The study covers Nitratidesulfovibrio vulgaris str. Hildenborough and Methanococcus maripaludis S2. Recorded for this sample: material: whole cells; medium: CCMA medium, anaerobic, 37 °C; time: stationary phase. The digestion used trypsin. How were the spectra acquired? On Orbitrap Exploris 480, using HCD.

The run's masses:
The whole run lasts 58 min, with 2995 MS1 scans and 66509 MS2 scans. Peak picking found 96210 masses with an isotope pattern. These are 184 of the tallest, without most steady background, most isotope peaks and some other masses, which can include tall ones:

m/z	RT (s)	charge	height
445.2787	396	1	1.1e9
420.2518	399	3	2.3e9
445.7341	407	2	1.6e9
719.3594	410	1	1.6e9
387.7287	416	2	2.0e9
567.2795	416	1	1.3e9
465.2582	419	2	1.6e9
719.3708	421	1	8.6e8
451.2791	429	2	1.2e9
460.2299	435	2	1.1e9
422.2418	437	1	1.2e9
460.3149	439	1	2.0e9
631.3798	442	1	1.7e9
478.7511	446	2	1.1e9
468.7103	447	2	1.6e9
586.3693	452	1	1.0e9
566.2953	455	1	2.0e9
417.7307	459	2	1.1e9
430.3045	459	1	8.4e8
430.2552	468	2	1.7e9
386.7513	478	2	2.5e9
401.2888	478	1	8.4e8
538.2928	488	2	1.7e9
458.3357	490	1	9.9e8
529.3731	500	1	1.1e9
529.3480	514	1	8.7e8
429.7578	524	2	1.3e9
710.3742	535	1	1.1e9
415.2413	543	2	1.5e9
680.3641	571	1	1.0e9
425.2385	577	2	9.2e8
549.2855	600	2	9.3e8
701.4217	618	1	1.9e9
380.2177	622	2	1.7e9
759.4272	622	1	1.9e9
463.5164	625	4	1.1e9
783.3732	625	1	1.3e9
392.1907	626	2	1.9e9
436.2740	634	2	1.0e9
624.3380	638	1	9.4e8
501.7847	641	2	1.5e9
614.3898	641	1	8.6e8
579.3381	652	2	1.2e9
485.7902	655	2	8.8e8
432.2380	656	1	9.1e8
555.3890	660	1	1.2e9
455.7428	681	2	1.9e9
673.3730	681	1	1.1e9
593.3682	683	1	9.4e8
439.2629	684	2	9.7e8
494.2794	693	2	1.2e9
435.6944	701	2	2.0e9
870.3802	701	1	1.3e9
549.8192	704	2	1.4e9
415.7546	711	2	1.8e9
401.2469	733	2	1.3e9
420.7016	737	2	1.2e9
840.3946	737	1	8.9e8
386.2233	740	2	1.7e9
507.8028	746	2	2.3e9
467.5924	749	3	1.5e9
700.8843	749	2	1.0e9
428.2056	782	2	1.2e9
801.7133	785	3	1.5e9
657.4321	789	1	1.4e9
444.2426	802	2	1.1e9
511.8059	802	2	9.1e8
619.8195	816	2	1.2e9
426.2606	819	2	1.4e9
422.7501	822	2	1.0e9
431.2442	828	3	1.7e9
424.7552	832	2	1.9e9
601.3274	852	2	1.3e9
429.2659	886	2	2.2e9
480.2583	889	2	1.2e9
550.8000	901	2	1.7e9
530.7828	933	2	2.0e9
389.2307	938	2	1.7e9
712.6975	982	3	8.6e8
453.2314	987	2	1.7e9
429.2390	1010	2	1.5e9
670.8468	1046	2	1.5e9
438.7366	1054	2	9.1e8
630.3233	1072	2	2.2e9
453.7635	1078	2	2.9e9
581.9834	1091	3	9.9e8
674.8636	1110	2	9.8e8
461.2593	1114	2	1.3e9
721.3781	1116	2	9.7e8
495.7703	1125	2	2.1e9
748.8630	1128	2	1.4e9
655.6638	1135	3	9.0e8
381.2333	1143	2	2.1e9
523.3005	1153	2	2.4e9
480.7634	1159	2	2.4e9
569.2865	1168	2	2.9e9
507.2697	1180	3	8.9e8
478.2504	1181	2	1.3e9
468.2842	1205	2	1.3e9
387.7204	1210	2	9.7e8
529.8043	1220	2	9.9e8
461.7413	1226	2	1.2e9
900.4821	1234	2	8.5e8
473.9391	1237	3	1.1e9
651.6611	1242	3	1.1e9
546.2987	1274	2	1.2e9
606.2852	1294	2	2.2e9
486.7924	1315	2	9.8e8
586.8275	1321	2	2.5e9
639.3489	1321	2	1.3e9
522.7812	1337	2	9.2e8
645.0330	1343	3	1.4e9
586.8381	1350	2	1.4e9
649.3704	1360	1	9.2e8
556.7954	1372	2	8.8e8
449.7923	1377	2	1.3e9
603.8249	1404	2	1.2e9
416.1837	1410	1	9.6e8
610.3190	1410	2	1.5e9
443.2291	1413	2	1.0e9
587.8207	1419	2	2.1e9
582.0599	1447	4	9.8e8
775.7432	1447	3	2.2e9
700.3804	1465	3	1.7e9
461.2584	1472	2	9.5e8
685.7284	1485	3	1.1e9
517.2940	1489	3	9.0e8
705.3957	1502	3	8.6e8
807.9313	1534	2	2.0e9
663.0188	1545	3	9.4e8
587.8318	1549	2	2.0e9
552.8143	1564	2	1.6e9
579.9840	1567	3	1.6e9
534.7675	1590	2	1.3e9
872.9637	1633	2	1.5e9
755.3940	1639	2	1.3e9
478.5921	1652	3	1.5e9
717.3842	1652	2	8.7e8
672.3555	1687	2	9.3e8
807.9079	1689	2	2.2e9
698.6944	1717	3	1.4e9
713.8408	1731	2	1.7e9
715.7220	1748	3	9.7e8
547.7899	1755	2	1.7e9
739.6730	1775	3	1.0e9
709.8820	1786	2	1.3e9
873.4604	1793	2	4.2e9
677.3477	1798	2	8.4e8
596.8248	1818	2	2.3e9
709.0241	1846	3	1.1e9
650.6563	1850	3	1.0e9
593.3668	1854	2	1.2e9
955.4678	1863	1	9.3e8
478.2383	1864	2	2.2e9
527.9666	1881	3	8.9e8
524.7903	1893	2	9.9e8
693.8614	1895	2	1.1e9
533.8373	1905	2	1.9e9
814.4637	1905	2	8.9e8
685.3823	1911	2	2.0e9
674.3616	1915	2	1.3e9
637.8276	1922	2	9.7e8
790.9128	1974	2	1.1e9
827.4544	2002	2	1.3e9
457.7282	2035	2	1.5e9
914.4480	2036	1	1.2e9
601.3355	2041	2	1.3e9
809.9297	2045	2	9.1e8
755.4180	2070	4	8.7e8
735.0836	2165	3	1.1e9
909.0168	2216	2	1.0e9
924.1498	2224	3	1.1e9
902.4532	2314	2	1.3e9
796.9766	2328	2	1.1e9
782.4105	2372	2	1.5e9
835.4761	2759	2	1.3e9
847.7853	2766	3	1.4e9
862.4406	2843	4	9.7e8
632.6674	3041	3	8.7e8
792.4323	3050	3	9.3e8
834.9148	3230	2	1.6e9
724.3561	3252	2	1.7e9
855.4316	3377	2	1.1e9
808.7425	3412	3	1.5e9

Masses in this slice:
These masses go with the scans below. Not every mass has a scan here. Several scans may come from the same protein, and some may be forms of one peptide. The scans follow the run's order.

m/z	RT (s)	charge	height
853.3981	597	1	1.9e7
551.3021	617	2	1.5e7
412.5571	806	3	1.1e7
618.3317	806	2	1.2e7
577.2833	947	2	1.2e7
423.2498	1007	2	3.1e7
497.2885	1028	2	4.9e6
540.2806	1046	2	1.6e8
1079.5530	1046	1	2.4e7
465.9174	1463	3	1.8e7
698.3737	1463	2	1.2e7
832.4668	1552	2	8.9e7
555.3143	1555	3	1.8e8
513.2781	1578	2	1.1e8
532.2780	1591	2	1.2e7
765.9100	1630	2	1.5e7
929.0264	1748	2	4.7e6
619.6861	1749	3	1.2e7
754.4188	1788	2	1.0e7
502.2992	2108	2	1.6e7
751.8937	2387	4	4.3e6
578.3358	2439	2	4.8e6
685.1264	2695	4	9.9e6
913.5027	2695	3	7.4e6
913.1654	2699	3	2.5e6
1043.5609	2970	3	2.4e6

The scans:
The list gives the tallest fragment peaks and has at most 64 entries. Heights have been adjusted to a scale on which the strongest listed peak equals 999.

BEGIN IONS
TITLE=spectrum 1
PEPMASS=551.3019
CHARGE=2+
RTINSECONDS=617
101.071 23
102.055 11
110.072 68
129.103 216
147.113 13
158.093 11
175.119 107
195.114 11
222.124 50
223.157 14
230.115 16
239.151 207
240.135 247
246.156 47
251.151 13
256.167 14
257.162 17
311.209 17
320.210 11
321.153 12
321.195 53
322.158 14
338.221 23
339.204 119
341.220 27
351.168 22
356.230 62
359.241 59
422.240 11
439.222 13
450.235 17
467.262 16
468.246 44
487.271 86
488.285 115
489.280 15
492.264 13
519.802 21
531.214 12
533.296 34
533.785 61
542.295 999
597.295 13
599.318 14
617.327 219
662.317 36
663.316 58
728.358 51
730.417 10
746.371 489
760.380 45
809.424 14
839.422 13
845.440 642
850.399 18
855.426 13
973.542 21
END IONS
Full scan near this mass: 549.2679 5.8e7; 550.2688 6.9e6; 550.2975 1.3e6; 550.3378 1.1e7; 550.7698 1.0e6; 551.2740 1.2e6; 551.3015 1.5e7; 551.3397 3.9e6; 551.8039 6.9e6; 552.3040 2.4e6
Top hit: QKVEEELAR (0.99)
Source protein: Phosphate acyltransferase (plsX, Q72CS5, Nitratidesulfovibrio vulgaris)
What each peak is: 101.071 (a1+) | 102.055 (imm. E) | 158.093 (y1-NH3+) | 175.119 (y1+) | 239.151 (b2-H2O+) | 240.135 (b2-NH3+) | 246.156 (y2+) | 257.162 (b2+) | 338.221 (b3-H2O+) | 339.204 (b3-NH3+) | 356.230 (b3+) | 359.241 (y3+) | 467.262 (b4-H2O+) | 468.246 (b4-NH3+) | 487.271 (y8++) | 488.285 (y4+) | 542.295 (precursor-H2O++) | 597.295 (b5-NH3+) | 599.318 (y5-H2O+) | 617.327 (y5+) | 728.358 (y6-H2O+) | 746.371 (y6+) | 839.422 (b7-NH3+) | 845.440 (y7+) | 973.542 (y8+)

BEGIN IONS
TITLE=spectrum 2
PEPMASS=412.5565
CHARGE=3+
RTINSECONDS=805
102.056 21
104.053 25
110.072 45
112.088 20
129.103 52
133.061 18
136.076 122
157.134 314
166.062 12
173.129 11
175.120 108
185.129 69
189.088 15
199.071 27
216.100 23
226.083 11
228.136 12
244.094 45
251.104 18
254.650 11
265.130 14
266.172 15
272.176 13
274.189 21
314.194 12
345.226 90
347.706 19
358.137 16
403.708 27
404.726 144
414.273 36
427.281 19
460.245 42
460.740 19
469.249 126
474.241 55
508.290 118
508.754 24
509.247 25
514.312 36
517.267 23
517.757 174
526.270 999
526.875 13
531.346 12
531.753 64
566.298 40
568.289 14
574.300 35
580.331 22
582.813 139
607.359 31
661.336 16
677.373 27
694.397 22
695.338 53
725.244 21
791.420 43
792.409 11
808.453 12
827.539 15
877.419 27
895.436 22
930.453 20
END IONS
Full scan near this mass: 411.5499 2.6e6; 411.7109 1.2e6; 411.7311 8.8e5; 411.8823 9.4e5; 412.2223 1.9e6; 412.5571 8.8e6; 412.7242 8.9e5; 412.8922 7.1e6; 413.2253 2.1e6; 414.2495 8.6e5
Top hit: ALNENYSIRR (0.99)
Source protein: Reductase, iron-sulfur binding subunit, putative (DVU_1287, Q72CJ6, Nitratidesulfovibrio vulgaris)
What each peak is: 102.056 (imm. E) | 112.088 (imm. R-NH3) | 136.076 (imm. Y) | 157.134 (a2+) | 175.120 (y1+) | 185.129 (b2+) | 216.100 (NE-CO internal) | 226.083 (NE-H2O internal) | 228.136 (LN internal) | 244.094 (NE internal) | 251.104 (YS internal) | 266.172 (y4++) | 314.194 (y2-NH3+) | 347.706 (y5++) | 358.137 (NEN internal) | 404.726 (y6++) | 427.281 (y3-NH3+) | 460.245 (y7-H2O++) | 460.740 (y7-NH3++) | 469.249 (y7++) | 514.312 (y4-NH3+) | 517.267 (y8-H2O++) | 517.757 (y8-NH3++) | 526.270 (y8++) | 574.300 (y9-NH3++) | 582.813 (y9++) | 677.373 (y5-NH3+) | 694.397 (y5+) | 791.420 (y6-NH3+) | 808.453 (y6+)

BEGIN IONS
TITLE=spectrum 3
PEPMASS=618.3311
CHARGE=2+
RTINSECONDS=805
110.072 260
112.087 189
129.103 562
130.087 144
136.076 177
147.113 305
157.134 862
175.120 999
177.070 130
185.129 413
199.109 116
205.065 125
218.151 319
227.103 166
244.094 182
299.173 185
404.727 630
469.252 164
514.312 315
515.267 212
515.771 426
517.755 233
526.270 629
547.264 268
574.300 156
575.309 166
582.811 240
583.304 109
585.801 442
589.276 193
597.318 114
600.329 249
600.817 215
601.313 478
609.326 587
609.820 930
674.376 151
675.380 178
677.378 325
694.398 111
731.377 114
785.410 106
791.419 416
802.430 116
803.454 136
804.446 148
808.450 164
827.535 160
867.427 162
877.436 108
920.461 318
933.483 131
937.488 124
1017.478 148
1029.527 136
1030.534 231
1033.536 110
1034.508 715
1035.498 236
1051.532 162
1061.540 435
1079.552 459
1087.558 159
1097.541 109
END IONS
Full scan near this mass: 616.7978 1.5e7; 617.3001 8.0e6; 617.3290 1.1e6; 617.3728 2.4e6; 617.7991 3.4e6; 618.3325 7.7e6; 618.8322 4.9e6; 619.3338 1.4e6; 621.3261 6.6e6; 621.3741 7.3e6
The same neutral mass as scan 2, in a different charge state and at about the same time. Shared peaks include scan 2's b2+, y1+, y5+, y6+, y6++, y7++, y8++ and y9++.
Top hit: ALNENYSIRR (0.99)
Source protein: Reductase, iron-sulfur binding subunit, putative (DVU_1287, Q72CJ6, Nitratidesulfovibrio vulgaris)
What each peak is: 112.087 (imm. R-NH3) | 136.076 (imm. Y) | 157.134 (a2+) | 175.120 (y1+) | 185.129 (b2+) | 244.094 (NE internal) | 299.173 (b3+) | 404.727 (y6++) | 469.252 (y7++) | 514.312 (y4-NH3+) | 517.755 (y8-NH3++) | 526.270 (y8++) | 574.300 (y9-NH3++) | 582.811 (y9++) | 609.326 (precursor-H2O++) | 609.820 (precursor-NH3++) | 677.378 (y5-NH3+) | 694.398 (y5+) | 791.419 (y6-NH3+) | 808.450 (y6+) | 920.461 (y7-NH3+) | 937.488 (y7+) | 1034.508 (y8-NH3+) | 1051.532 (y8+) | 1061.540 (b9+)

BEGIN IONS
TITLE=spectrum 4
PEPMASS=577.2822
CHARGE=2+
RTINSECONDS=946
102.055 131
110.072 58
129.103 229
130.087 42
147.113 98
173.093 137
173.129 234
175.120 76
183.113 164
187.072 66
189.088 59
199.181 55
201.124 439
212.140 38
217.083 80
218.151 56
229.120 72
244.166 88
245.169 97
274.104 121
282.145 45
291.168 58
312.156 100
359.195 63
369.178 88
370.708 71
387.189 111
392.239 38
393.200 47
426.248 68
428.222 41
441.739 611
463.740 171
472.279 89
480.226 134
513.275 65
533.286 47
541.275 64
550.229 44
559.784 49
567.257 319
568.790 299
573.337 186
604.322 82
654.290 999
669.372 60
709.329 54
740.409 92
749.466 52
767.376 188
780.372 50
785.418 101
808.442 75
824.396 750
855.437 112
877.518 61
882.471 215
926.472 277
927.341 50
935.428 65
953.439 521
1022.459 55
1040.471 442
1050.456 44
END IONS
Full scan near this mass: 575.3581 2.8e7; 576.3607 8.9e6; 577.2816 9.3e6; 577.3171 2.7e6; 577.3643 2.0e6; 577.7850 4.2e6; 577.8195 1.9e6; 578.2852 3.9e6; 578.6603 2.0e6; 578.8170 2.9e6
Top hit: LSEGLSSSMSR (0.99)
Source protein: Phosphate acyltransferase (plsX, Q72CS5, Nitratidesulfovibrio vulgaris)
What each peak is: 102.055 (imm. E) | 173.129 (a2+) | 175.120 (y1+) | 183.113 (b2-H2O+) | 187.072 (EG internal) | 189.088 (SE-CO internal) | 201.124 (b2+) | 217.083 (SE internal) | 274.104 (SEG internal) | 312.156 (b3-H2O+) | 359.195 (a4+) | 369.178 (b4-H2O+) | 387.189 (b4+) | 480.226 (y4+) | 550.229 (y5-NH3+) | 567.257 (y5+) | 654.290 (y6+) | 767.376 (y7+) | 824.396 (y8+) | 935.428 (y9-H2O+) | 953.439 (y9+) | 1022.459 (y10-H2O+) | 1040.471 (y10+)

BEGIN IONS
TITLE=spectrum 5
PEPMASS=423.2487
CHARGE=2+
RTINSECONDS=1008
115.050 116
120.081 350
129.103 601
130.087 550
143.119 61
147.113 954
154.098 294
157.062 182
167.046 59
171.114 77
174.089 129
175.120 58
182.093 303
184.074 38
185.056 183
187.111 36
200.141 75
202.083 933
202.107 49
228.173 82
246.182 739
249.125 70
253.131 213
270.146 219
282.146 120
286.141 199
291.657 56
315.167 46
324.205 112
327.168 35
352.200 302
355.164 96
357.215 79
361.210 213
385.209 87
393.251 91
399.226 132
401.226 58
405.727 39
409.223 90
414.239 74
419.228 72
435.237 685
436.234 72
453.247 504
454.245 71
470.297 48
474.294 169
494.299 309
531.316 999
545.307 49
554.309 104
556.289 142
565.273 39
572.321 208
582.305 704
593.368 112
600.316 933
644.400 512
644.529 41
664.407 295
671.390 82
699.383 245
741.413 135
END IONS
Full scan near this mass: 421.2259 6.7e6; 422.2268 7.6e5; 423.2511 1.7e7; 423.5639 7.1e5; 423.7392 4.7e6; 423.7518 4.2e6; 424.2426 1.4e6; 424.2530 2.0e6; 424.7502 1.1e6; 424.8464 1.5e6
Top hit: none found
Part of the spectrum fits: SNIGIDVK, 2+, precursor 423.24. Ions: 147.113 (y1+) | 202.083 (b2+) | 246.182 (y2+) | 315.167 (b3+) | 361.210 (y3+) | 474.294 (y4+) | 531.316 (y5+) | 644.400 (y6+)

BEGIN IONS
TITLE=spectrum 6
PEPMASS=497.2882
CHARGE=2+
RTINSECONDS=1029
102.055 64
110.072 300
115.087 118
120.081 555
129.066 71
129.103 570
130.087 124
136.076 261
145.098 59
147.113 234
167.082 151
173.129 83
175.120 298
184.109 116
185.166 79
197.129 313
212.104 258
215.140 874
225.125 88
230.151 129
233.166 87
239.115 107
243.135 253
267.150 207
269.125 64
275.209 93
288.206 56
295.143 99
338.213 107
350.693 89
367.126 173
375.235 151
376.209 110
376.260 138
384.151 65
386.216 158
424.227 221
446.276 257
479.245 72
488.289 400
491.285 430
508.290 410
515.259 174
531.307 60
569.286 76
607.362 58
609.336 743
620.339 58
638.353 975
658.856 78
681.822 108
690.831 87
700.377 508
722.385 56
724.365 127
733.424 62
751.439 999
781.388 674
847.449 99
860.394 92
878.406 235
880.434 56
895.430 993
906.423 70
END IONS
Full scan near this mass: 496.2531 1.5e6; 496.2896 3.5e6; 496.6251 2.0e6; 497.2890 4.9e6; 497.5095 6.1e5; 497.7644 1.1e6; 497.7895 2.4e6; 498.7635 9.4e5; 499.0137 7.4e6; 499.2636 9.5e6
Top hit: EILNYITK (0.45); or EIISFIGSK (0.10)
More than one peptide fits the precursor and some of the fragments.
Source protein: Uncharacterized protein (HNP97_001366, A0A7J9S061, Methanococcus maripaludis), if the peptide is right
What each peak is (top candidate): 102.055 (a1+) | 129.103 (y1-H2O+) | 130.087 (y1-NH3+) | 136.076 (imm. Y) | 147.113 (y1+) | 215.140 (a2+) | 225.125 (b2-H2O+) | 230.151 (y2-H2O+) | 243.135 (b2+) | 338.213 (b3-H2O+) | 620.339 (y5-H2O+) | 638.353 (y5+) | 733.424 (y6-H2O+) | 751.439 (y6+)

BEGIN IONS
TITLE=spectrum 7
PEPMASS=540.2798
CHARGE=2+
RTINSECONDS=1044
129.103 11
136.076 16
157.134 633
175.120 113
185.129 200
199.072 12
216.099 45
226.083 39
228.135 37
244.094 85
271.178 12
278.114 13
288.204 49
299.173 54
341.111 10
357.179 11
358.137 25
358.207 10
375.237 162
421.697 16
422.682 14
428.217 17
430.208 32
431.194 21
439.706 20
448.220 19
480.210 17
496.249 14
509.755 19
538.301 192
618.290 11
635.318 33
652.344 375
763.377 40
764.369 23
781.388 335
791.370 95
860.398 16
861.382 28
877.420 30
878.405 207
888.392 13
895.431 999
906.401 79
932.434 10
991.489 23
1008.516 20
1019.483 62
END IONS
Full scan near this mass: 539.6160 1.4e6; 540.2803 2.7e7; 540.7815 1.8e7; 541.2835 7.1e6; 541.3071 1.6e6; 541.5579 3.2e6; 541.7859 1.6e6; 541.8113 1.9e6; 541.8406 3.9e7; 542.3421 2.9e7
Against scan 3, this peptide measures about 156.10 Da lighter. The peaks in common include that scan's b2+, b3+ and y1+. Moved by the same mass, divided by the ion's charge: scan 3's y5+ to 538.301 (y4+ here), y6+ to 652.344 (y5+ here), y7+ to 781.388 (y6+ here), y8+ to 895.431 (y7+ here), y8++ to 448.220 (y7++ here).
Top hit: ALNENYSIR (0.99)
Source protein: Reductase, iron-sulfur binding subunit, putative (DVU_1287, Q72CJ6, Nitratidesulfovibrio vulgaris)
What each peak is: 136.076 (imm. Y) | 157.134 (a2+) | 175.120 (y1+) | 185.129 (b2+) | 216.099 (NE-CO internal) | 226.083 (NE-H2O internal) | 228.135 (LN internal) | 244.094 (NE internal) | 271.178 (a3+) | 278.114 (NY internal) | 288.204 (y2+) | 299.173 (b3+) | 357.179 (LNE internal) | 358.137 (NEN internal) | 358.207 (y3-NH3+) | 375.237 (y3+) | 428.217 (b4+) | 439.706 (y7-NH3++) | 448.220 (y7++) | 496.249 (y8-NH3++) | 538.301 (y4+) | 635.318 (y5-NH3+) | 652.344 (y5+) | 763.377 (y6-H2O+) | 781.388 (y6+) | 877.420 (y7-H2O+) | 878.405 (y7-NH3+) | 895.431 (y7+) | 991.489 (y8-NH3+) | 1008.516 (y8+)

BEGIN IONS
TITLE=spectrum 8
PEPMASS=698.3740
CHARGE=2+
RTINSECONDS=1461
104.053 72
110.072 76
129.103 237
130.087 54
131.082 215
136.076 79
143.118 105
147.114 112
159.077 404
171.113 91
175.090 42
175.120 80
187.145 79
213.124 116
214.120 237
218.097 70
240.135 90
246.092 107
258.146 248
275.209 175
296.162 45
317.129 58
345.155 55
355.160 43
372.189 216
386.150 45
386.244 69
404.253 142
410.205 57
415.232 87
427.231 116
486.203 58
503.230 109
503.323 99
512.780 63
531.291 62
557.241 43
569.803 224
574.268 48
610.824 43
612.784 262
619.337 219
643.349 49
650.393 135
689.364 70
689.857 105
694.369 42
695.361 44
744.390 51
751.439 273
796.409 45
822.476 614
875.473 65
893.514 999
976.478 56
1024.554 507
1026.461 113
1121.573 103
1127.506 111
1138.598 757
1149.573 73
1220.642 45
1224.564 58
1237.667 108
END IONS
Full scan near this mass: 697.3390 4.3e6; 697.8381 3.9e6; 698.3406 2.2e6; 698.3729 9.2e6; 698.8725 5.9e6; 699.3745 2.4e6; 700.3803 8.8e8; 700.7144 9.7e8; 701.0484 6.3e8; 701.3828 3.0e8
Top hit: SAVNMAATFVEKK (0.99)
Source protein: Phosphate acyltransferase (plsX, Q72CS5, Nitratidesulfovibrio vulgaris)
What each peak is: 104.053 (imm. M) | 129.103 (y1-H2O+) | 130.087 (y1-NH3+) | 131.082 (a2+) | 143.118 (AV-CO internal) | 147.114 (y1+) | 159.077 (b2+) | 171.113 (AV internal) | 214.120 (VN internal) | 218.097 (NM-CO internal) | 240.135 (b3-H2O+) | 246.092 (NM internal) | 258.146 (b3+) | 275.209 (y2+) | 317.129 (NMA internal) | 355.160 (b4-NH3+) | 372.189 (b4+) | 386.244 (y3-H2O+) | 404.253 (y3+) | 486.203 (b5-NH3+) | 503.230 (b5+) | 503.323 (y4+) | 512.780 (y9++) | 557.241 (b6-NH3+) | 569.803 (y10++) | 574.268 (b6+) | 610.824 (y11-NH3++) | 619.337 (y11++) | 650.393 (y5+) | 689.364 (precursor-H2O++) | 689.857 (precursor-NH3++) | 751.439 (y6+) | 822.476 (y7+) | 893.514 (y8+) | 1024.554 (y9+) | 1121.573 (y10-NH3+) | 1138.598 (y10+) | 1220.642 (y11-NH3+) | 1237.667 (y11+)

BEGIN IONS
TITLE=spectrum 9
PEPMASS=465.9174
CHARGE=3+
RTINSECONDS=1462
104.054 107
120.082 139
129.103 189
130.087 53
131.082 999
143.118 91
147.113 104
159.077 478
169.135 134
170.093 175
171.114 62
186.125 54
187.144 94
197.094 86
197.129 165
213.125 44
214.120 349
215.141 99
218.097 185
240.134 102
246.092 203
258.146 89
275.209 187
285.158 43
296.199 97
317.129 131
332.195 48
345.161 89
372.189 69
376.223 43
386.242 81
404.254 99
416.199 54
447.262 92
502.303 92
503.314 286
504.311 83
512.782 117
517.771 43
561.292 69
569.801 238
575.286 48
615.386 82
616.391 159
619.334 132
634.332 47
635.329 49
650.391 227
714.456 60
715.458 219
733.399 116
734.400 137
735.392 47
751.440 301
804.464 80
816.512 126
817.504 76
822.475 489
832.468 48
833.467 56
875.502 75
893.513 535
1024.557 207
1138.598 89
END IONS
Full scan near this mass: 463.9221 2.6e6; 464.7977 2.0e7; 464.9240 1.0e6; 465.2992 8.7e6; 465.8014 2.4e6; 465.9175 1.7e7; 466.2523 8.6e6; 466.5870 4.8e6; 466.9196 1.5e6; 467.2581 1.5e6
The same neutral mass as scan 8, in a different charge state and at about the same time. Recurring here: scan 8's y6+, y7+, y8+, y9+, y9++, y10+, y10++ and y11++.
Top hit: SAVNMAATFVEKK (0.99)
Source protein: Phosphate acyltransferase (plsX, Q72CS5, Nitratidesulfovibrio vulgaris)
What each peak is: 104.054 (imm. M) | 120.082 (imm. F) | 129.103 (y1-H2O+) | 130.087 (y1-NH3+) | 131.082 (a2+) | 143.118 (AV-CO internal) | 147.113 (y1+) | 159.077 (b2+) | 171.114 (AV internal) | 186.125 (VN-CO internal) | 214.120 (VN internal) | 218.097 (NM-CO internal) | 240.134 (b3-H2O+) | 246.092 (NM internal) | 258.146 (b3+) | 275.209 (y2+) | 285.158 (AVN internal) | 317.129 (NMA internal) | 345.161 (VNM internal) | 372.189 (b4+) | 376.223 (y6++) | 386.242 (y3-H2O+) | 404.254 (y3+) | 416.199 (AVNM internal) | 447.262 (y8++) | 512.782 (y9++) | 561.292 (y10-NH3++) | 569.801 (y10++) | 619.334 (y11++) | 650.391 (y5+) | 751.440 (y6+) | 804.464 (y7-H2O+) | 822.475 (y7+) | 875.502 (y8-H2O+) | 893.513 (y8+) | 1024.557 (y9+) | 1138.598 (y10+)
Likely co-fragmented peptide: ITVLGIQGK, 2+, precursor 464.80. Ions: 215.141 (b2+) | 332.195 (y3+) | 502.303 (y5+) | 615.386 (y6+) | 714.456 (y7+)

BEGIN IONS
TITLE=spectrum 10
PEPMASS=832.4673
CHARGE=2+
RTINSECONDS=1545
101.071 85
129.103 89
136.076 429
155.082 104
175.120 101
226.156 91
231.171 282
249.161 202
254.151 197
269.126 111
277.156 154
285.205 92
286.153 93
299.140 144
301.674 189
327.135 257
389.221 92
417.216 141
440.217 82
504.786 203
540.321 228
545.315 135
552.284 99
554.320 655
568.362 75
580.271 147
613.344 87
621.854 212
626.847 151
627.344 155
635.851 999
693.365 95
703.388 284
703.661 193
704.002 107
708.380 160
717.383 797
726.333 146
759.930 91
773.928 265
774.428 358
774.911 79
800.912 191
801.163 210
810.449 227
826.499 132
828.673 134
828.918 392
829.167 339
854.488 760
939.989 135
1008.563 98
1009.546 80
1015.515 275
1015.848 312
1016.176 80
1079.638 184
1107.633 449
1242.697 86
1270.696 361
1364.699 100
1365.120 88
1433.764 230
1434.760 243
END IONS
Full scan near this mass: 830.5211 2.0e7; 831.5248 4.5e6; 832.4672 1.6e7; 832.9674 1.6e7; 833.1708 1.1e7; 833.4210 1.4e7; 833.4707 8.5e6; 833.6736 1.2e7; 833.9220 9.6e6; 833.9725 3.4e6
Top hit: RKPSVGTQPGVYYIV (0.99)
Source protein: Reductase, iron-sulfur binding subunit, putative (DVU_1287, Q72CJ6, Nitratidesulfovibrio vulgaris)
What each peak is: 101.071 (imm. Q) | 136.076 (imm. Y) | 155.082 (PG internal) | 226.156 (KP internal) | 231.171 (y2+) | 249.161 (YI-CO internal) | 254.151 (PGV internal) | 277.156 (YI internal) | 285.205 (b2+) | 299.140 (YY-CO internal) | 327.135 (YY internal) | 417.216 (PGVY internal) | 440.217 (YYI internal) | 504.786 (b10++) | 545.315 (b11-H2O++) | 554.320 (b11++) | 568.362 (b5+) | 626.847 (b12-H2O++) | 627.344 (b12-NH3++) | 635.851 (b12++) | 693.365 (PGVYYI internal) | 708.380 (b13-H2O++) | 717.383 (b13++) | 773.928 (b14++) | 774.428 (b14++ 13C) | 810.449 (y7+) | 826.499 (a8+) | 854.488 (b8+) | 1008.563 (b10+) | 1079.638 (a11+) | 1107.633 (b11+) | 1242.697 (a12+) | 1270.696 (b12+) | 1433.764 (b13+) | 1434.760 (b13+ 13C)

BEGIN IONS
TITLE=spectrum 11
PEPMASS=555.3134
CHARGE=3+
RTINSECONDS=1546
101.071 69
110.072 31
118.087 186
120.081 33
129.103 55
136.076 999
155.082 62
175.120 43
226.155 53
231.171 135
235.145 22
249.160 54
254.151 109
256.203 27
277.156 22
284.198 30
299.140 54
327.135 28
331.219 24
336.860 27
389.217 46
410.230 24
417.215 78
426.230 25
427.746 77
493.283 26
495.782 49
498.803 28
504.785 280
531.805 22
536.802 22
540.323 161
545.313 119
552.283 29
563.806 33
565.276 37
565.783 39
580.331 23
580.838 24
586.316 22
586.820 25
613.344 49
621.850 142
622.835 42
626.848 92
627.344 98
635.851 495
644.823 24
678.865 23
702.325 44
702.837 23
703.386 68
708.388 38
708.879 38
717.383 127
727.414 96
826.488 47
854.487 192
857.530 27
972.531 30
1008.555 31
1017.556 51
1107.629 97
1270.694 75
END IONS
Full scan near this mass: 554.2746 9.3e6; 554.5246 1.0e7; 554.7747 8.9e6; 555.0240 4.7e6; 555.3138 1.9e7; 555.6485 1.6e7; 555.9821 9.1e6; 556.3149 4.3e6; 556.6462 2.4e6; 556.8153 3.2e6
Same neutral mass as scan 10, in a different charge state and at about the same time. The peaks in common include scan 10's b8+, b10+, b10++, b11+, b12+, b12++, b13++ and y2+.
Top hit: RKPSVGTQPGVYYIV (0.99)
Source protein: Reductase, iron-sulfur binding subunit, putative (DVU_1287, Q72CJ6, Nitratidesulfovibrio vulgaris)
What each peak is: 101.071 (imm. Q) | 118.087 (y1+) | 136.076 (imm. Y) | 155.082 (PG internal) | 226.155 (KP internal) | 231.171 (y2+) | 235.145 (b4++) | 249.160 (YI-CO internal) | 254.151 (PGV internal) | 277.156 (YI internal) | 299.140 (YY-CO internal) | 327.135 (YY internal) | 417.215 (PGVY internal) | 427.746 (b8++) | 495.782 (b10-H2O++) | 504.785 (b10++) | 545.313 (b11-H2O++) | 626.848 (b12-H2O++) | 627.344 (b12-H2O++ 13C) | 635.851 (b12++) | 717.383 (b13++) | 826.488 (a8+) | 854.487 (b8+) | 1008.555 (b10+) | 1107.629 (b11+) | 1270.694 (b12+)

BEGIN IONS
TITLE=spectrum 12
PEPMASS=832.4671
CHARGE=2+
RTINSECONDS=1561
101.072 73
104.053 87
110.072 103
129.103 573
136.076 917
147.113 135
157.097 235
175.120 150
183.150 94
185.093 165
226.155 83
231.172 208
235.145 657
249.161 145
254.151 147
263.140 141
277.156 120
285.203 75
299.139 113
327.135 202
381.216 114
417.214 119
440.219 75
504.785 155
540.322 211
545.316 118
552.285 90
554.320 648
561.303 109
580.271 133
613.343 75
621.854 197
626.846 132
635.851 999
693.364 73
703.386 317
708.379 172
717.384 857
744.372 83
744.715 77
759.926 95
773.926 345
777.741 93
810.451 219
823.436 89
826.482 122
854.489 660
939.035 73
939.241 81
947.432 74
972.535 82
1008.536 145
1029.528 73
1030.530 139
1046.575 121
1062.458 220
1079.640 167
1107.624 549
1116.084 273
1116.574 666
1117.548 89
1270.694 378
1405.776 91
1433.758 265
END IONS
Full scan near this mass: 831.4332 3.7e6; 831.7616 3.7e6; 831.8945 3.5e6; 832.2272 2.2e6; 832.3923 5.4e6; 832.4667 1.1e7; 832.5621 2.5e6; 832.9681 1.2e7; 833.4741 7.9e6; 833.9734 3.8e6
The same precursor as scan 10 and at about the same time. Recurring here: scan 10's b11++, b12+, b12++, b13+, b13++, b14++, y2+ and y7+.
Top hit: RKPSVGTQPGVYYIV (0.99)
Source protein: Reductase, iron-sulfur binding subunit, putative (DVU_1287, Q72CJ6, Nitratidesulfovibrio vulgaris)
What each peak is: 101.072 (imm. Q) | 129.103 (VG-CO internal) | 136.076 (imm. Y) | 157.097 (VG internal) | 185.093 (PS internal) | 226.155 (KP internal) | 231.172 (y2+) | 235.145 (VY-CO internal) | 249.161 (YI-CO internal) | 254.151 (PGV internal) | 263.140 (VY internal) | 277.156 (YI internal) | 285.203 (b2+) | 299.139 (YY-CO internal) | 327.135 (YY internal) | 417.214 (PGVY internal) | 440.219 (YYI internal) | 504.785 (b10++) | 545.316 (b11-H2O++) | 554.320 (b11++) | 626.846 (b12-H2O++) | 635.851 (b12++) | 693.364 (PGVYYI internal) | 708.379 (b13-H2O++) | 717.384 (b13++) | 773.926 (b14++) | 810.451 (y7+) | 854.489 (b8+) | 1079.640 (a11+) | 1107.624 (b11+) | 1270.694 (b12+) | 1433.758 (b13+)

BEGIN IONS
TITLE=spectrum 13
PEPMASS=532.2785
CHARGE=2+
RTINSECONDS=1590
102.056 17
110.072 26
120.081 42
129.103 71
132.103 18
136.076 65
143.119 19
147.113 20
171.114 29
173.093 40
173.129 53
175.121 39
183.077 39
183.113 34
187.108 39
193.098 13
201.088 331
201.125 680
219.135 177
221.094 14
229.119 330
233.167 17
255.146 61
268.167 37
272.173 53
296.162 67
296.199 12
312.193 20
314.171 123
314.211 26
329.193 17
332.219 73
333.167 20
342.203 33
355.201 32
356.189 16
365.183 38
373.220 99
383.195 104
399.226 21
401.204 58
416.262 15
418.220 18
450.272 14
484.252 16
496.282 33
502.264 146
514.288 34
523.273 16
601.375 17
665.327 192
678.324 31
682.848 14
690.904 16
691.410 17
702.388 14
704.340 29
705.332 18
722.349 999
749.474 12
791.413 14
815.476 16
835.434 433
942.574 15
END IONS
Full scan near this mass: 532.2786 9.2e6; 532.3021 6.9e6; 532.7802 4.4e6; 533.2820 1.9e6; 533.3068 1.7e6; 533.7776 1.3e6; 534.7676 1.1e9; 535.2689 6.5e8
Top hit: DLLGYETPR (0.99)
Source protein: Phosphate acyltransferase (plsX, Q72CS5, Nitratidesulfovibrio vulgaris)
What each peak is: 102.056 (imm. E) | 136.076 (imm. Y) | 143.119 (LG-CO internal) | 171.114 (LG internal) | 175.121 (y1+) | 193.098 (GY-CO internal) | 201.125 (a2+) | 221.094 (GY internal) | 229.119 (b2+) | 255.146 (y2-NH3+) | 272.173 (y2+) | 314.211 (a3+) | 333.167 (y5++) | 342.203 (b3+) | 373.220 (y3+) | 399.226 (b4+) | 418.220 (y7++) | 484.252 (y4-H2O+) | 502.264 (y4+) | 523.273 (precursor-H2O++) | 665.327 (y5+) | 704.340 (y6-H2O+) | 722.349 (y6+) | 835.434 (y7+)

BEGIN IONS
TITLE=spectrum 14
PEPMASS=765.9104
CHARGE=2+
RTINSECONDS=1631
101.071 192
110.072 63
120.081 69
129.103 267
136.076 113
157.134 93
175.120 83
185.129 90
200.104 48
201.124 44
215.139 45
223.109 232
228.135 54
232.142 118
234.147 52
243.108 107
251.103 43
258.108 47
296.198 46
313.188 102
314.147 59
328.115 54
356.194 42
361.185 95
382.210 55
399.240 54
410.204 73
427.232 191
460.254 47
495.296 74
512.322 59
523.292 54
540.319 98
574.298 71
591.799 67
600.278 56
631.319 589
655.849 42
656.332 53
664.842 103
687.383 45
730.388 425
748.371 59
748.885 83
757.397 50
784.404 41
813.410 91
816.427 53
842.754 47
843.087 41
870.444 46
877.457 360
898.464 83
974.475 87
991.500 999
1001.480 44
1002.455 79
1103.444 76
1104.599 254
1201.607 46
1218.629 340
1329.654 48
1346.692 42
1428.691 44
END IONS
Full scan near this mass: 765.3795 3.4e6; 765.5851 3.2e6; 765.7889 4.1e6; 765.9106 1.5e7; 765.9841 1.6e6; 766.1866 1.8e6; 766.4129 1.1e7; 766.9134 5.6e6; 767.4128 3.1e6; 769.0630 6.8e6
Top hit: LAQNINFVGNVEGR (0.99)
Source protein: Phosphate acyltransferase (plsX, Q72CS5, Nitratidesulfovibrio vulgaris)
What each peak is: 101.071 (imm. Q) | 120.081 (imm. F) | 157.134 (a2+) | 175.120 (y1+) | 185.129 (b2+) | 200.104 (AQ internal) | 228.135 (NI internal) | 232.142 (y2+) | 243.108 (QN internal) | 313.188 (b3+) | 314.147 (AQN internal) | 356.194 (QNI internal) | 361.185 (y3+) | 399.240 (a4+) | 410.204 (b4-NH3+) | 427.232 (b4+) | 460.254 (y4+) | 512.322 (a5+) | 523.292 (b5-NH3+) | 540.319 (b5+) | 574.298 (y5+) | 631.319 (y6+) | 664.842 (y12-H2O++) | 730.388 (y7+) | 757.397 (precursor-NH3++) | 784.404 (b7-NH3+) | 877.457 (y8+) | 974.475 (y9-NH3+) | 991.500 (y9+) | 1201.607 (y11-NH3+) | 1218.629 (y11+) | 1329.654 (y12-NH3+) | 1346.692 (y12+)

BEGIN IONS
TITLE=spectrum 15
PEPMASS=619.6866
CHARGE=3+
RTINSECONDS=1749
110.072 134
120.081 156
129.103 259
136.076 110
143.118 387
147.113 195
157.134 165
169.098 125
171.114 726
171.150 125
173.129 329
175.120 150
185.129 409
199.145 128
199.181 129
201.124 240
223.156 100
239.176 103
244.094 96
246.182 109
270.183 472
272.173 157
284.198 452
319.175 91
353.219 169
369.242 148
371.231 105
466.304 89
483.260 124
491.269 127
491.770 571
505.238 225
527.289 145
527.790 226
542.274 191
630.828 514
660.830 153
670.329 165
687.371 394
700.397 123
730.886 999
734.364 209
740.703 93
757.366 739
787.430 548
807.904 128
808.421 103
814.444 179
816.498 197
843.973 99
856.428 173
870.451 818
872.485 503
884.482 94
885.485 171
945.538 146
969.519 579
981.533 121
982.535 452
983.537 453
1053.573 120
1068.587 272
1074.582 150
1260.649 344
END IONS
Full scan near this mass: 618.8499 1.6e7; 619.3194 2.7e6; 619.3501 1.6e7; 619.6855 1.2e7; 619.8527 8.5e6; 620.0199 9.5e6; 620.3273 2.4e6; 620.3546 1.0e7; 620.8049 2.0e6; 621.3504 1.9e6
Top hit: IGLLSIGEEEGKGNTLVK (0.99)
Source protein: Phosphate acyltransferase (plsX, Q72CS5, Nitratidesulfovibrio vulgaris)
What each peak is: 129.103 (y1-H2O+) | 143.118 (a2+) | 147.113 (y1+) | 171.114 (b2+) | 246.182 (y2+) | 284.198 (b3+) | 371.231 (GLLS internal) | 466.304 (b5-H2O+) | 630.828 (y12++) | 687.371 (y13++) | 730.886 (y14++) | 787.430 (y15++) | 816.498 (y8+) | 843.973 (y16++) | 872.485 (y17++) | 945.538 (y9+) | 1074.582 (y10+) | 1260.649 (y12+)

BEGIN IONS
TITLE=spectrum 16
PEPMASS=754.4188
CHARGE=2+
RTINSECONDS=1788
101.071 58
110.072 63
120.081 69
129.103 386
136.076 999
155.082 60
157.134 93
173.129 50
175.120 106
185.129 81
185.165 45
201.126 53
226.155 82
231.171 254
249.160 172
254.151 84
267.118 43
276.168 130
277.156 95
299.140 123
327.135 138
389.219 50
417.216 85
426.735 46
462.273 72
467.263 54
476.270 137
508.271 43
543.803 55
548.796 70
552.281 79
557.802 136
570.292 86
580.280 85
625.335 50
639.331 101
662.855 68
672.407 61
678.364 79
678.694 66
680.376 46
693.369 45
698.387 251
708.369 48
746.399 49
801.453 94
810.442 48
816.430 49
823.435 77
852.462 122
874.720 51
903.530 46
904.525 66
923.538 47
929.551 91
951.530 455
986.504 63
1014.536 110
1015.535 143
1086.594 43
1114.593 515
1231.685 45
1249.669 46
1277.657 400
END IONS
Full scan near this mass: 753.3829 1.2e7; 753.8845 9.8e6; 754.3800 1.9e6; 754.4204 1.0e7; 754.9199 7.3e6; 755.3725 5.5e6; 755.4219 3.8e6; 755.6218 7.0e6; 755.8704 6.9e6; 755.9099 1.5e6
Compared with scan 11, this peptide measures about 156.10 Da lighter. The peaks in common include that scan's y2+. Moved by the same mass, divided by the ion's charge: scan 11's b8+ to 698.387 (b7+ here), b10+ to 852.462 (b9+ here), b10++ to 426.735 (b9++ here), b11+ to 951.530 (b10+ here), b12+ to 1114.593 (b11+ here).
Top hit: KPSVGTQPGVYYIV (0.90)
Source protein: Reductase, iron-sulfur binding subunit, putative (DVU_1287, Q72CJ6, Nitratidesulfovibrio vulgaris)
What each peak is: 101.071 (imm. Q) | 136.076 (imm. Y) | 155.082 (PG internal) | 226.155 (b2+) | 231.171 (y2+) | 249.160 (YI-CO internal) | 254.151 (PGV internal) | 277.156 (YI internal) | 299.140 (YY-CO internal) | 327.135 (YY internal) | 389.219 (b8-H2O++) | 417.216 (PGVY internal) | 426.735 (b9++) | 467.263 (b10-H2O++) | 476.270 (b10++) | 548.796 (b11-H2O++) | 557.802 (b11++) | 570.292 (PSVGTQ internal) | 580.280 (PGVYY internal) | 639.331 (b12++) | 680.376 (b7-H2O+) | 693.369 (PGVYYI internal) | 698.387 (b7+) | 810.442 (y7+) | 852.462 (b9+) | 923.538 (a10+) | 951.530 (b10+) | 1086.594 (a11+) | 1114.593 (b11+) | 1249.669 (a12+) | 1277.657 (b12+)

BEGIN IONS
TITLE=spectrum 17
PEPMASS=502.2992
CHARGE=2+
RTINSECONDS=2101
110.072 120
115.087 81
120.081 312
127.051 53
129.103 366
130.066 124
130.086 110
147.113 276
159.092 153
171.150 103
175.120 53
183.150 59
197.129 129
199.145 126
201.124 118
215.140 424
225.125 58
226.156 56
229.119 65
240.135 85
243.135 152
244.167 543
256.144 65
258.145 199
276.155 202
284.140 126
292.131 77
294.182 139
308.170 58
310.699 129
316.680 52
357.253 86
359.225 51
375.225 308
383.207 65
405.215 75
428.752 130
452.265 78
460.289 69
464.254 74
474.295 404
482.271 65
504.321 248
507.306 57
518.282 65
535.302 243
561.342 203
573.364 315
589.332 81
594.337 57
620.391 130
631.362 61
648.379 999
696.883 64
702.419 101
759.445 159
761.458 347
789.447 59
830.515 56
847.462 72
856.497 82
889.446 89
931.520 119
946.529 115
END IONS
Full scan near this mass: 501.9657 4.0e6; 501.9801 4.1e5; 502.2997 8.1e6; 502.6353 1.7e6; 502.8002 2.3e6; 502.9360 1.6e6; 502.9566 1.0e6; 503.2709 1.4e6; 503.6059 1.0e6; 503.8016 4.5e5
Top hit: ELLSGFLPK (0.99)
Source protein: Phosphate acyltransferase (plsX, Q72CS5, Nitratidesulfovibrio vulgaris)
What each peak is: 120.081 (imm. F) | 129.103 (y1-H2O+) | 130.086 (y1-NH3+) | 147.113 (y1+) | 215.140 (a2+) | 225.125 (b2-H2O+) | 226.156 (y2-H2O+) | 240.135 (LSG-H2O internal) | 243.135 (b2+) | 244.167 (y2+) | 258.145 (LSG internal) | 292.131 (SGF internal) | 357.253 (y3+) | 405.215 (LSGF internal) | 504.321 (y4+) | 561.342 (y5+) | 648.379 (y6+) | 761.458 (y7+)
Likely co-fragmented peptide: LNLHGLPWVVVEK, 3+, precursor 501.97. Ions: 276.155 (y2+) | 375.225 (y3+) | 474.295 (y4+) | 535.302 (b5+) | 573.364 (y5+) | 759.445 (y6+) | 856.497 (y7+) | 931.520 (b8+)

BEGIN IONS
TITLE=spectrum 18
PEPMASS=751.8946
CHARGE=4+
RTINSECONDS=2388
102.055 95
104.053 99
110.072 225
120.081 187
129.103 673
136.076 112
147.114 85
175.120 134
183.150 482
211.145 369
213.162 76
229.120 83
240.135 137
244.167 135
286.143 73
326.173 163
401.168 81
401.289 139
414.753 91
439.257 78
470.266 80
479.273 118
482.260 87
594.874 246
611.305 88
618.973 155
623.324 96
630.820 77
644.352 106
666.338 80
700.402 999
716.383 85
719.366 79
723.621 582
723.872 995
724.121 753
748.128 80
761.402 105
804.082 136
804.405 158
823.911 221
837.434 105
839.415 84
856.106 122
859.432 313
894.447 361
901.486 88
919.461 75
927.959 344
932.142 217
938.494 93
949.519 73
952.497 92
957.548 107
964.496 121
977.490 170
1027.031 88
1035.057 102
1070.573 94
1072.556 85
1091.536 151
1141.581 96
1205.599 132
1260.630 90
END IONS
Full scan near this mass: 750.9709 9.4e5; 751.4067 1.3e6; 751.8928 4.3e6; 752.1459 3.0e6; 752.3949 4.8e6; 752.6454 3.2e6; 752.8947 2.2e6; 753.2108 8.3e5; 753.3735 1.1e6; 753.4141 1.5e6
Top hit: IPLDGVEVEVVHASEVAGMDEKPSDILR (0.99)
Source protein: Phosphate acyltransferase (plsX, Q72CS5, Nitratidesulfovibrio vulgaris)
What each peak is: 102.055 (imm. E) | 104.053 (imm. M) | 110.072 (imm. H) | 175.120 (y1+) | 183.150 (a2+) | 211.145 (b2+) | 229.120 (LD internal) | 286.143 (LDG internal) | 326.173 (PLD internal) | 401.168 (DGVE internal) | 401.289 (y3+) | 414.753 (y7++) | 439.257 (b4+) | 470.266 (y8-H2O++) | 479.273 (y8++) | 482.260 (PLDGV internal) | 611.305 (PLDGVE internal) | 618.973 (y17+++) | 630.820 (y11++) | 644.352 (b12++) | 666.338 (y12++) | 700.402 (y6+) | 723.621 (y27++++) | 723.872 (y27++++ 13C) | 724.121 (y27++++ 13C2) | 804.082 (y22+++) | 823.911 (y15++) | 837.434 (b16++) | 856.106 (y24+++) | 859.432 (y16++) | 894.447 (y25+++) | 901.486 (b18++) | 919.461 (y17-NH3++) | 927.959 (y17++) | 932.142 (y26+++) | 952.497 (b9+) | 957.548 (y8+) | 964.496 (y27+++) | 977.490 (y18++) | 1027.031 (y19++) | 1072.556 (y9+) | 1091.536 (y20++) | 1205.599 (y22++) | 1260.630 (y11+)

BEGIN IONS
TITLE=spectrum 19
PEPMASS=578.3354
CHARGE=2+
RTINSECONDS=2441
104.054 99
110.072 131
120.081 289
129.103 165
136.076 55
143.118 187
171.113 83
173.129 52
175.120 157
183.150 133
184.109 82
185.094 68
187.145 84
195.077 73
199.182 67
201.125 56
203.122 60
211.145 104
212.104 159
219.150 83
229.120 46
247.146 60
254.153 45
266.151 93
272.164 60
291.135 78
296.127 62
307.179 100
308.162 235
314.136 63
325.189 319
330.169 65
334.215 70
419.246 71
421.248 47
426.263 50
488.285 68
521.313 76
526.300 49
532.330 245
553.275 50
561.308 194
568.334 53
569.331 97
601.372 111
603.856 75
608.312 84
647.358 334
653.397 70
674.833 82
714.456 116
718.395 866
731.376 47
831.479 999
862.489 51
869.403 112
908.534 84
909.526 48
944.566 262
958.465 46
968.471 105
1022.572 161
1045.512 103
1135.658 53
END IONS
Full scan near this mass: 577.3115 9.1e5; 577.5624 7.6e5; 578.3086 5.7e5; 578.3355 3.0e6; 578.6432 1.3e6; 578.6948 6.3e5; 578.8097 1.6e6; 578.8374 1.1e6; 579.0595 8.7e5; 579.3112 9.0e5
Top hit: NPLLADLMLR (0.99)
Source protein: HTH arsR-type domain-containing protein (MMP0460, Q6M013, Methanococcus maripaludis)
What each peak is: 104.054 (imm. M) | 175.120 (y1+) | 183.150 (PL-CO internal) | 184.109 (a2+) | 195.077 (b2-NH3+) | 201.125 (DL-CO internal) | 211.145 (PL internal) | 212.104 (b2+) | 229.120 (DL internal) | 307.179 (b3-H2O+) | 308.162 (b3-NH3+) | 325.189 (b3+) | 419.246 (y3+) | 421.248 (b4-NH3+) | 521.313 (y9++) | 532.330 (y4+) | 569.331 (precursor-H2O++) | 647.358 (y5+) | 718.395 (y6+) | 831.479 (y7+) | 944.566 (y8+)

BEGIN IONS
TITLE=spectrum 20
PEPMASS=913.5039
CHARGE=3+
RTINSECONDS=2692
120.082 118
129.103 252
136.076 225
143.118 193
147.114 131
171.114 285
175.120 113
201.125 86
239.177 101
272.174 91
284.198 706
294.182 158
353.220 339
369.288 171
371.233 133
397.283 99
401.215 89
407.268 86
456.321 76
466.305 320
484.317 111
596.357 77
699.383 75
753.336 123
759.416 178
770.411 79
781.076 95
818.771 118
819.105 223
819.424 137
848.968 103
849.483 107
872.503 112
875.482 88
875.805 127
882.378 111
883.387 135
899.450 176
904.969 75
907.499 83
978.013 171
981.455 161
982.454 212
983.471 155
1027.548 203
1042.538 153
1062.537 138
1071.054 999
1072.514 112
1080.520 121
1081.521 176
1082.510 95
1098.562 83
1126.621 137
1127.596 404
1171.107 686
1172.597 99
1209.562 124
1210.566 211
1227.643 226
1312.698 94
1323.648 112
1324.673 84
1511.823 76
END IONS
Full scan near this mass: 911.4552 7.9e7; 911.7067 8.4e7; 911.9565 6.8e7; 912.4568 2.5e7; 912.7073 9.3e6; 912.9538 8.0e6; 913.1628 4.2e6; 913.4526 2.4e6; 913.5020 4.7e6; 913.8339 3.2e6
Top hit: IGLLSIGEEEGKGNTLVKEAYELFK at M+1 (0.99)
Source protein: Phosphate acyltransferase (plsX, Q72CS5, Nitratidesulfovibrio vulgaris)
What each peak is: 120.082 (imm. F) | 129.103 (y1-H2O+) | 136.076 (imm. Y) | 143.118 (a2+) | 147.114 (y1+) | 171.114 (b2+) | 201.125 (LS internal) | 284.198 (b3+) | 294.182 (y2+) | 369.288 (a4+) | 371.233 (GLLS internal) | 397.283 (b4+) | 401.215 (KGNT internal) | 407.268 (y3+) | 456.321 (a5+) | 466.305 (b5-H2O+) | 484.317 (b5+) | 699.383 (y5+) | 770.411 (y6+) | 818.771 (y22+++) | 819.105 (y22+++ 13C) | 848.968 (y15++) | 899.450 (y7+) | 904.969 (y16-NH3++) | 907.499 (precursor-NH3+++) | 978.013 (y17++) | 1027.548 (y8+) | 1042.538 (y18++) | 1062.537 (y19-NH3++) | 1071.054 (y19++) | 1098.562 (b11+) | 1126.621 (y9+) | 1127.596 (y20++) | 1171.107 (y21++) | 1227.643 (y22++) | 1312.698 (y24++) | 1511.823 (y13+)

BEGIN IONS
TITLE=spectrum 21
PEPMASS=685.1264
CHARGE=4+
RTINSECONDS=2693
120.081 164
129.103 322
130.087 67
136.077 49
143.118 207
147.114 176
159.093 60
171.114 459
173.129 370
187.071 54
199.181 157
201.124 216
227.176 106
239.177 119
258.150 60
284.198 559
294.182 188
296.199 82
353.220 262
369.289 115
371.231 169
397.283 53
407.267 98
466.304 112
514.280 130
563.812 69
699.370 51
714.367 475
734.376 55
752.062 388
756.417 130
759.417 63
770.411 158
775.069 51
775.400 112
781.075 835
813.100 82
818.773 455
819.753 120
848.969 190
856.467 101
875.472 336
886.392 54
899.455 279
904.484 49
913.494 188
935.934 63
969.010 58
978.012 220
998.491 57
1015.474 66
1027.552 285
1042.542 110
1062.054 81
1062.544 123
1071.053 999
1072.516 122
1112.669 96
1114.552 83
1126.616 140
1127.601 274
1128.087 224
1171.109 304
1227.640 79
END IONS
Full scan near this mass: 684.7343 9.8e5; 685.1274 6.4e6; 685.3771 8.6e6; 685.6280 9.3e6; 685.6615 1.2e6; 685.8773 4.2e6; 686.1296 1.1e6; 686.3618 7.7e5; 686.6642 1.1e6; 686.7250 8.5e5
Relative to scan 15, this peptide measures about 880.44 Da heavier. Shared peaks include scan 15's b2+, b3+ and y1+. Shifted by that mass, divided by the ion's charge: that scan's y2+ to 1126.616 (y9+ here), y12++ to 1071.053 (y19++ here), y13++ to 1127.601 (y20++ here), y14++ to 1171.109 (y21++ here), y15++ to 1227.640 (y22++ here).
Top hit: IGLLSIGEEEGKGNTLVKEAYELFK (0.99)
Source protein: Phosphate acyltransferase (plsX, Q72CS5, Nitratidesulfovibrio vulgaris)
What each peak is: 120.081 (imm. F) | 129.103 (y1-H2O+) | 130.087 (y1-NH3+) | 136.077 (imm. Y) | 143.118 (a2+) | 147.114 (y1+) | 171.114 (b2+) | 173.129 (LS-CO internal) | 187.071 (GE internal) | 199.181 (LL-CO internal) | 201.124 (LS internal) | 227.176 (LL internal) | 284.198 (b3+) | 294.182 (y2+) | 369.289 (a4+) | 371.231 (GLLS internal) | 397.283 (b4+) | 407.267 (y3+) | 466.304 (b5-H2O+) | 514.280 (y8++) | 563.812 (y9++) | 699.370 (y5+) | 714.367 (y19+++) | 752.062 (y20+++) | 756.417 (y13++) | 770.411 (y6+) | 781.075 (y21+++) | 818.773 (y22+++) | 848.969 (y15++) | 856.467 (y23+++) | 875.472 (y24+++) | 899.455 (y7+) | 904.484 (y16-H2O++) | 913.494 (y16++) | 969.010 (y17-H2O++) | 978.012 (y17++) | 1027.552 (y8+) | 1042.542 (y18++) | 1062.054 (y19-H2O++) | 1062.544 (y19-NH3++) | 1071.053 (y19++) | 1126.616 (y9+) | 1127.601 (y20++) | 1171.109 (y21++) | 1227.640 (y22++)

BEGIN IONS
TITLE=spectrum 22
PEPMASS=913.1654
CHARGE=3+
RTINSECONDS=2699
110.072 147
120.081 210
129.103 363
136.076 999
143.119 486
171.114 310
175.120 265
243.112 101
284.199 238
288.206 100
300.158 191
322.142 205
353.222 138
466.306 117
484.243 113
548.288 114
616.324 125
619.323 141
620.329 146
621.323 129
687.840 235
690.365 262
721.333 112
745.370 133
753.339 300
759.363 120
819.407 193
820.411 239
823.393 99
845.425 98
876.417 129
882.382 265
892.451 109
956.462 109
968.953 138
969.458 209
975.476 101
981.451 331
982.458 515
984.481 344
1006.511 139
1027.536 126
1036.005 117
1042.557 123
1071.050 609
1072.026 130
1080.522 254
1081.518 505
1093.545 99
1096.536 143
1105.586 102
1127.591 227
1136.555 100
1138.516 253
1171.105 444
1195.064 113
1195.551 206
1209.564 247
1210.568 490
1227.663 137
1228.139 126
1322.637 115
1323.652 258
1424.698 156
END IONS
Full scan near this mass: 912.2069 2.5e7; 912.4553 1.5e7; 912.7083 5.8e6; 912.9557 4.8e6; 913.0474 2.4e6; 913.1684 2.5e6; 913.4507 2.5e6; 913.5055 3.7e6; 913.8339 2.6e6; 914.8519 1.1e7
The same neutral mass as scan 21, in a different charge state and at about the same time. Recurring here: that scan's b2+, b3+, y19++, y20++ and y21++.
Top hit: IGLLSIGEEEGKGNTLVKEAYELFK (0.90)
Source protein: Phosphate acyltransferase (plsX, Q72CS5, Nitratidesulfovibrio vulgaris)
What each peak is: 120.081 (imm. F) | 129.103 (y1-H2O+) | 136.076 (imm. Y) | 143.119 (a2+) | 171.114 (b2+) | 284.199 (b3+) | 466.306 (b5-H2O+) | 690.365 (b14-H2O++) | 1071.050 (y19++) | 1127.591 (y20++) | 1171.105 (y21++)
Likely co-fragmented peptide: GLETTLEVVEGMQFDR, 2+, precursor 912.45. Ions: 175.120 (y1+) | 300.158 (b3+) | 753.339 (y6+) | 882.382 (y7+) | 981.451 (y8+) | 1080.522 (y9+) | 1209.564 (y10+)

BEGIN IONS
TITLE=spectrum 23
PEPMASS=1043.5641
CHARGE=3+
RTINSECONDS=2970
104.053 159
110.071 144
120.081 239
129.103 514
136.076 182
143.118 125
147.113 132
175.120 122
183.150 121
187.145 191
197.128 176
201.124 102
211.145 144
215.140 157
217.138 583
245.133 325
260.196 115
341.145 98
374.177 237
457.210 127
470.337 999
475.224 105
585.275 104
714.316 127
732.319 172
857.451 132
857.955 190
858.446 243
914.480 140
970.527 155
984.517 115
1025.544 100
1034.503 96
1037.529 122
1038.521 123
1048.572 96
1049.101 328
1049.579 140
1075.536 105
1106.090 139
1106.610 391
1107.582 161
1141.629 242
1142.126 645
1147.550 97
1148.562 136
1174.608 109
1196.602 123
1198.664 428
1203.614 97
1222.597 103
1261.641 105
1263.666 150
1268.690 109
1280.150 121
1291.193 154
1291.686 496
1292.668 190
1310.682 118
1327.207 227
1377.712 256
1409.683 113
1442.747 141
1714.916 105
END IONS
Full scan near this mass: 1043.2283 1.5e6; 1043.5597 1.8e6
Top hit: not identified

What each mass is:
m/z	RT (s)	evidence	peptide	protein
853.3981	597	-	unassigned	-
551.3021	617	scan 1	QKVEEELAR	plsX
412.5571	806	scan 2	ALNENYSIRR	Reductase, iron-sulfur binding subunit, putative (Q72CJ6)
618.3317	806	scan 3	ALNENYSIRR	Reductase, iron-sulfur binding subunit, putative (Q72CJ6)
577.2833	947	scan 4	LSEGLSSSMSR	plsX
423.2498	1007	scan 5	unassigned	-
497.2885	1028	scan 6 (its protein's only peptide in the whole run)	EILNYITK (only a guess)	Uncharacterized protein (A0A7J9S061), if the peptide is right (rests on one peptide)
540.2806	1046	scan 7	ALNENYSIR	Reductase, iron-sulfur binding subunit, putative (Q72CJ6)
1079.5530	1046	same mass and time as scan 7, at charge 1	ALNENYSIR	Reductase, iron-sulfur binding subunit, putative (Q72CJ6)
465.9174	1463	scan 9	SAVNMAATFVEKK	plsX
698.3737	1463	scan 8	SAVNMAATFVEKK	plsX
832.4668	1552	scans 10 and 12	RKPSVGTQPGVYYIV	Reductase, iron-sulfur binding subunit, putative (Q72CJ6)
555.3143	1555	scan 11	RKPSVGTQPGVYYIV	Reductase, iron-sulfur binding subunit, putative (Q72CJ6)
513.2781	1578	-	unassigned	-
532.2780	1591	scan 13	DLLGYETPR	plsX
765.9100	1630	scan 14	LAQNINFVGNVEGR	plsX
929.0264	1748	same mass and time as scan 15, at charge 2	IGLLSIGEEEGKGNTLVK	plsX
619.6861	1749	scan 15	IGLLSIGEEEGKGNTLVK	plsX
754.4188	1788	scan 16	KPSVGTQPGVYYIV	Reductase, iron-sulfur binding subunit, putative (Q72CJ6)
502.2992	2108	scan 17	ELLSGFLPK	plsX
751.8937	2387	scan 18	IPLDGVEVEVVHASEVAGMDEKPSDILR	plsX
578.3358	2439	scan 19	NPLLADLMLR	HTH arsR-type domain-containing protein (Q6M013)
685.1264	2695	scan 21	IGLLSIGEEEGKGNTLVKEAYELFK	plsX
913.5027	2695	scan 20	IGLLSIGEEEGKGNTLVKEAYELFK at M+1	plsX
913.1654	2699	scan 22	IGLLSIGEEEGKGNTLVKEAYELFK	plsX
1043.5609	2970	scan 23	unassigned	-

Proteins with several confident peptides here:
- Scans 1, 4, 8, 9, 13, 14, 15, 17, 18, 20, 21 and 22: 9 peptides of Phosphate acyltransferase (plsX, Q72CS5, Nitratidesulfovibrio vulgaris). These scans cover residues 42-78, 168-215, 238-248, 253-261 and 309-321 of its 345 residues.
- Scans 2, 3, 7, 10, 11, 12 and 16: 4 peptides of Reductase, iron-sulfur binding subunit, putative (DVU_1287, Q72CJ6, Nitratidesulfovibrio vulgaris). These scans cover residues 238-261 of its 261 residues.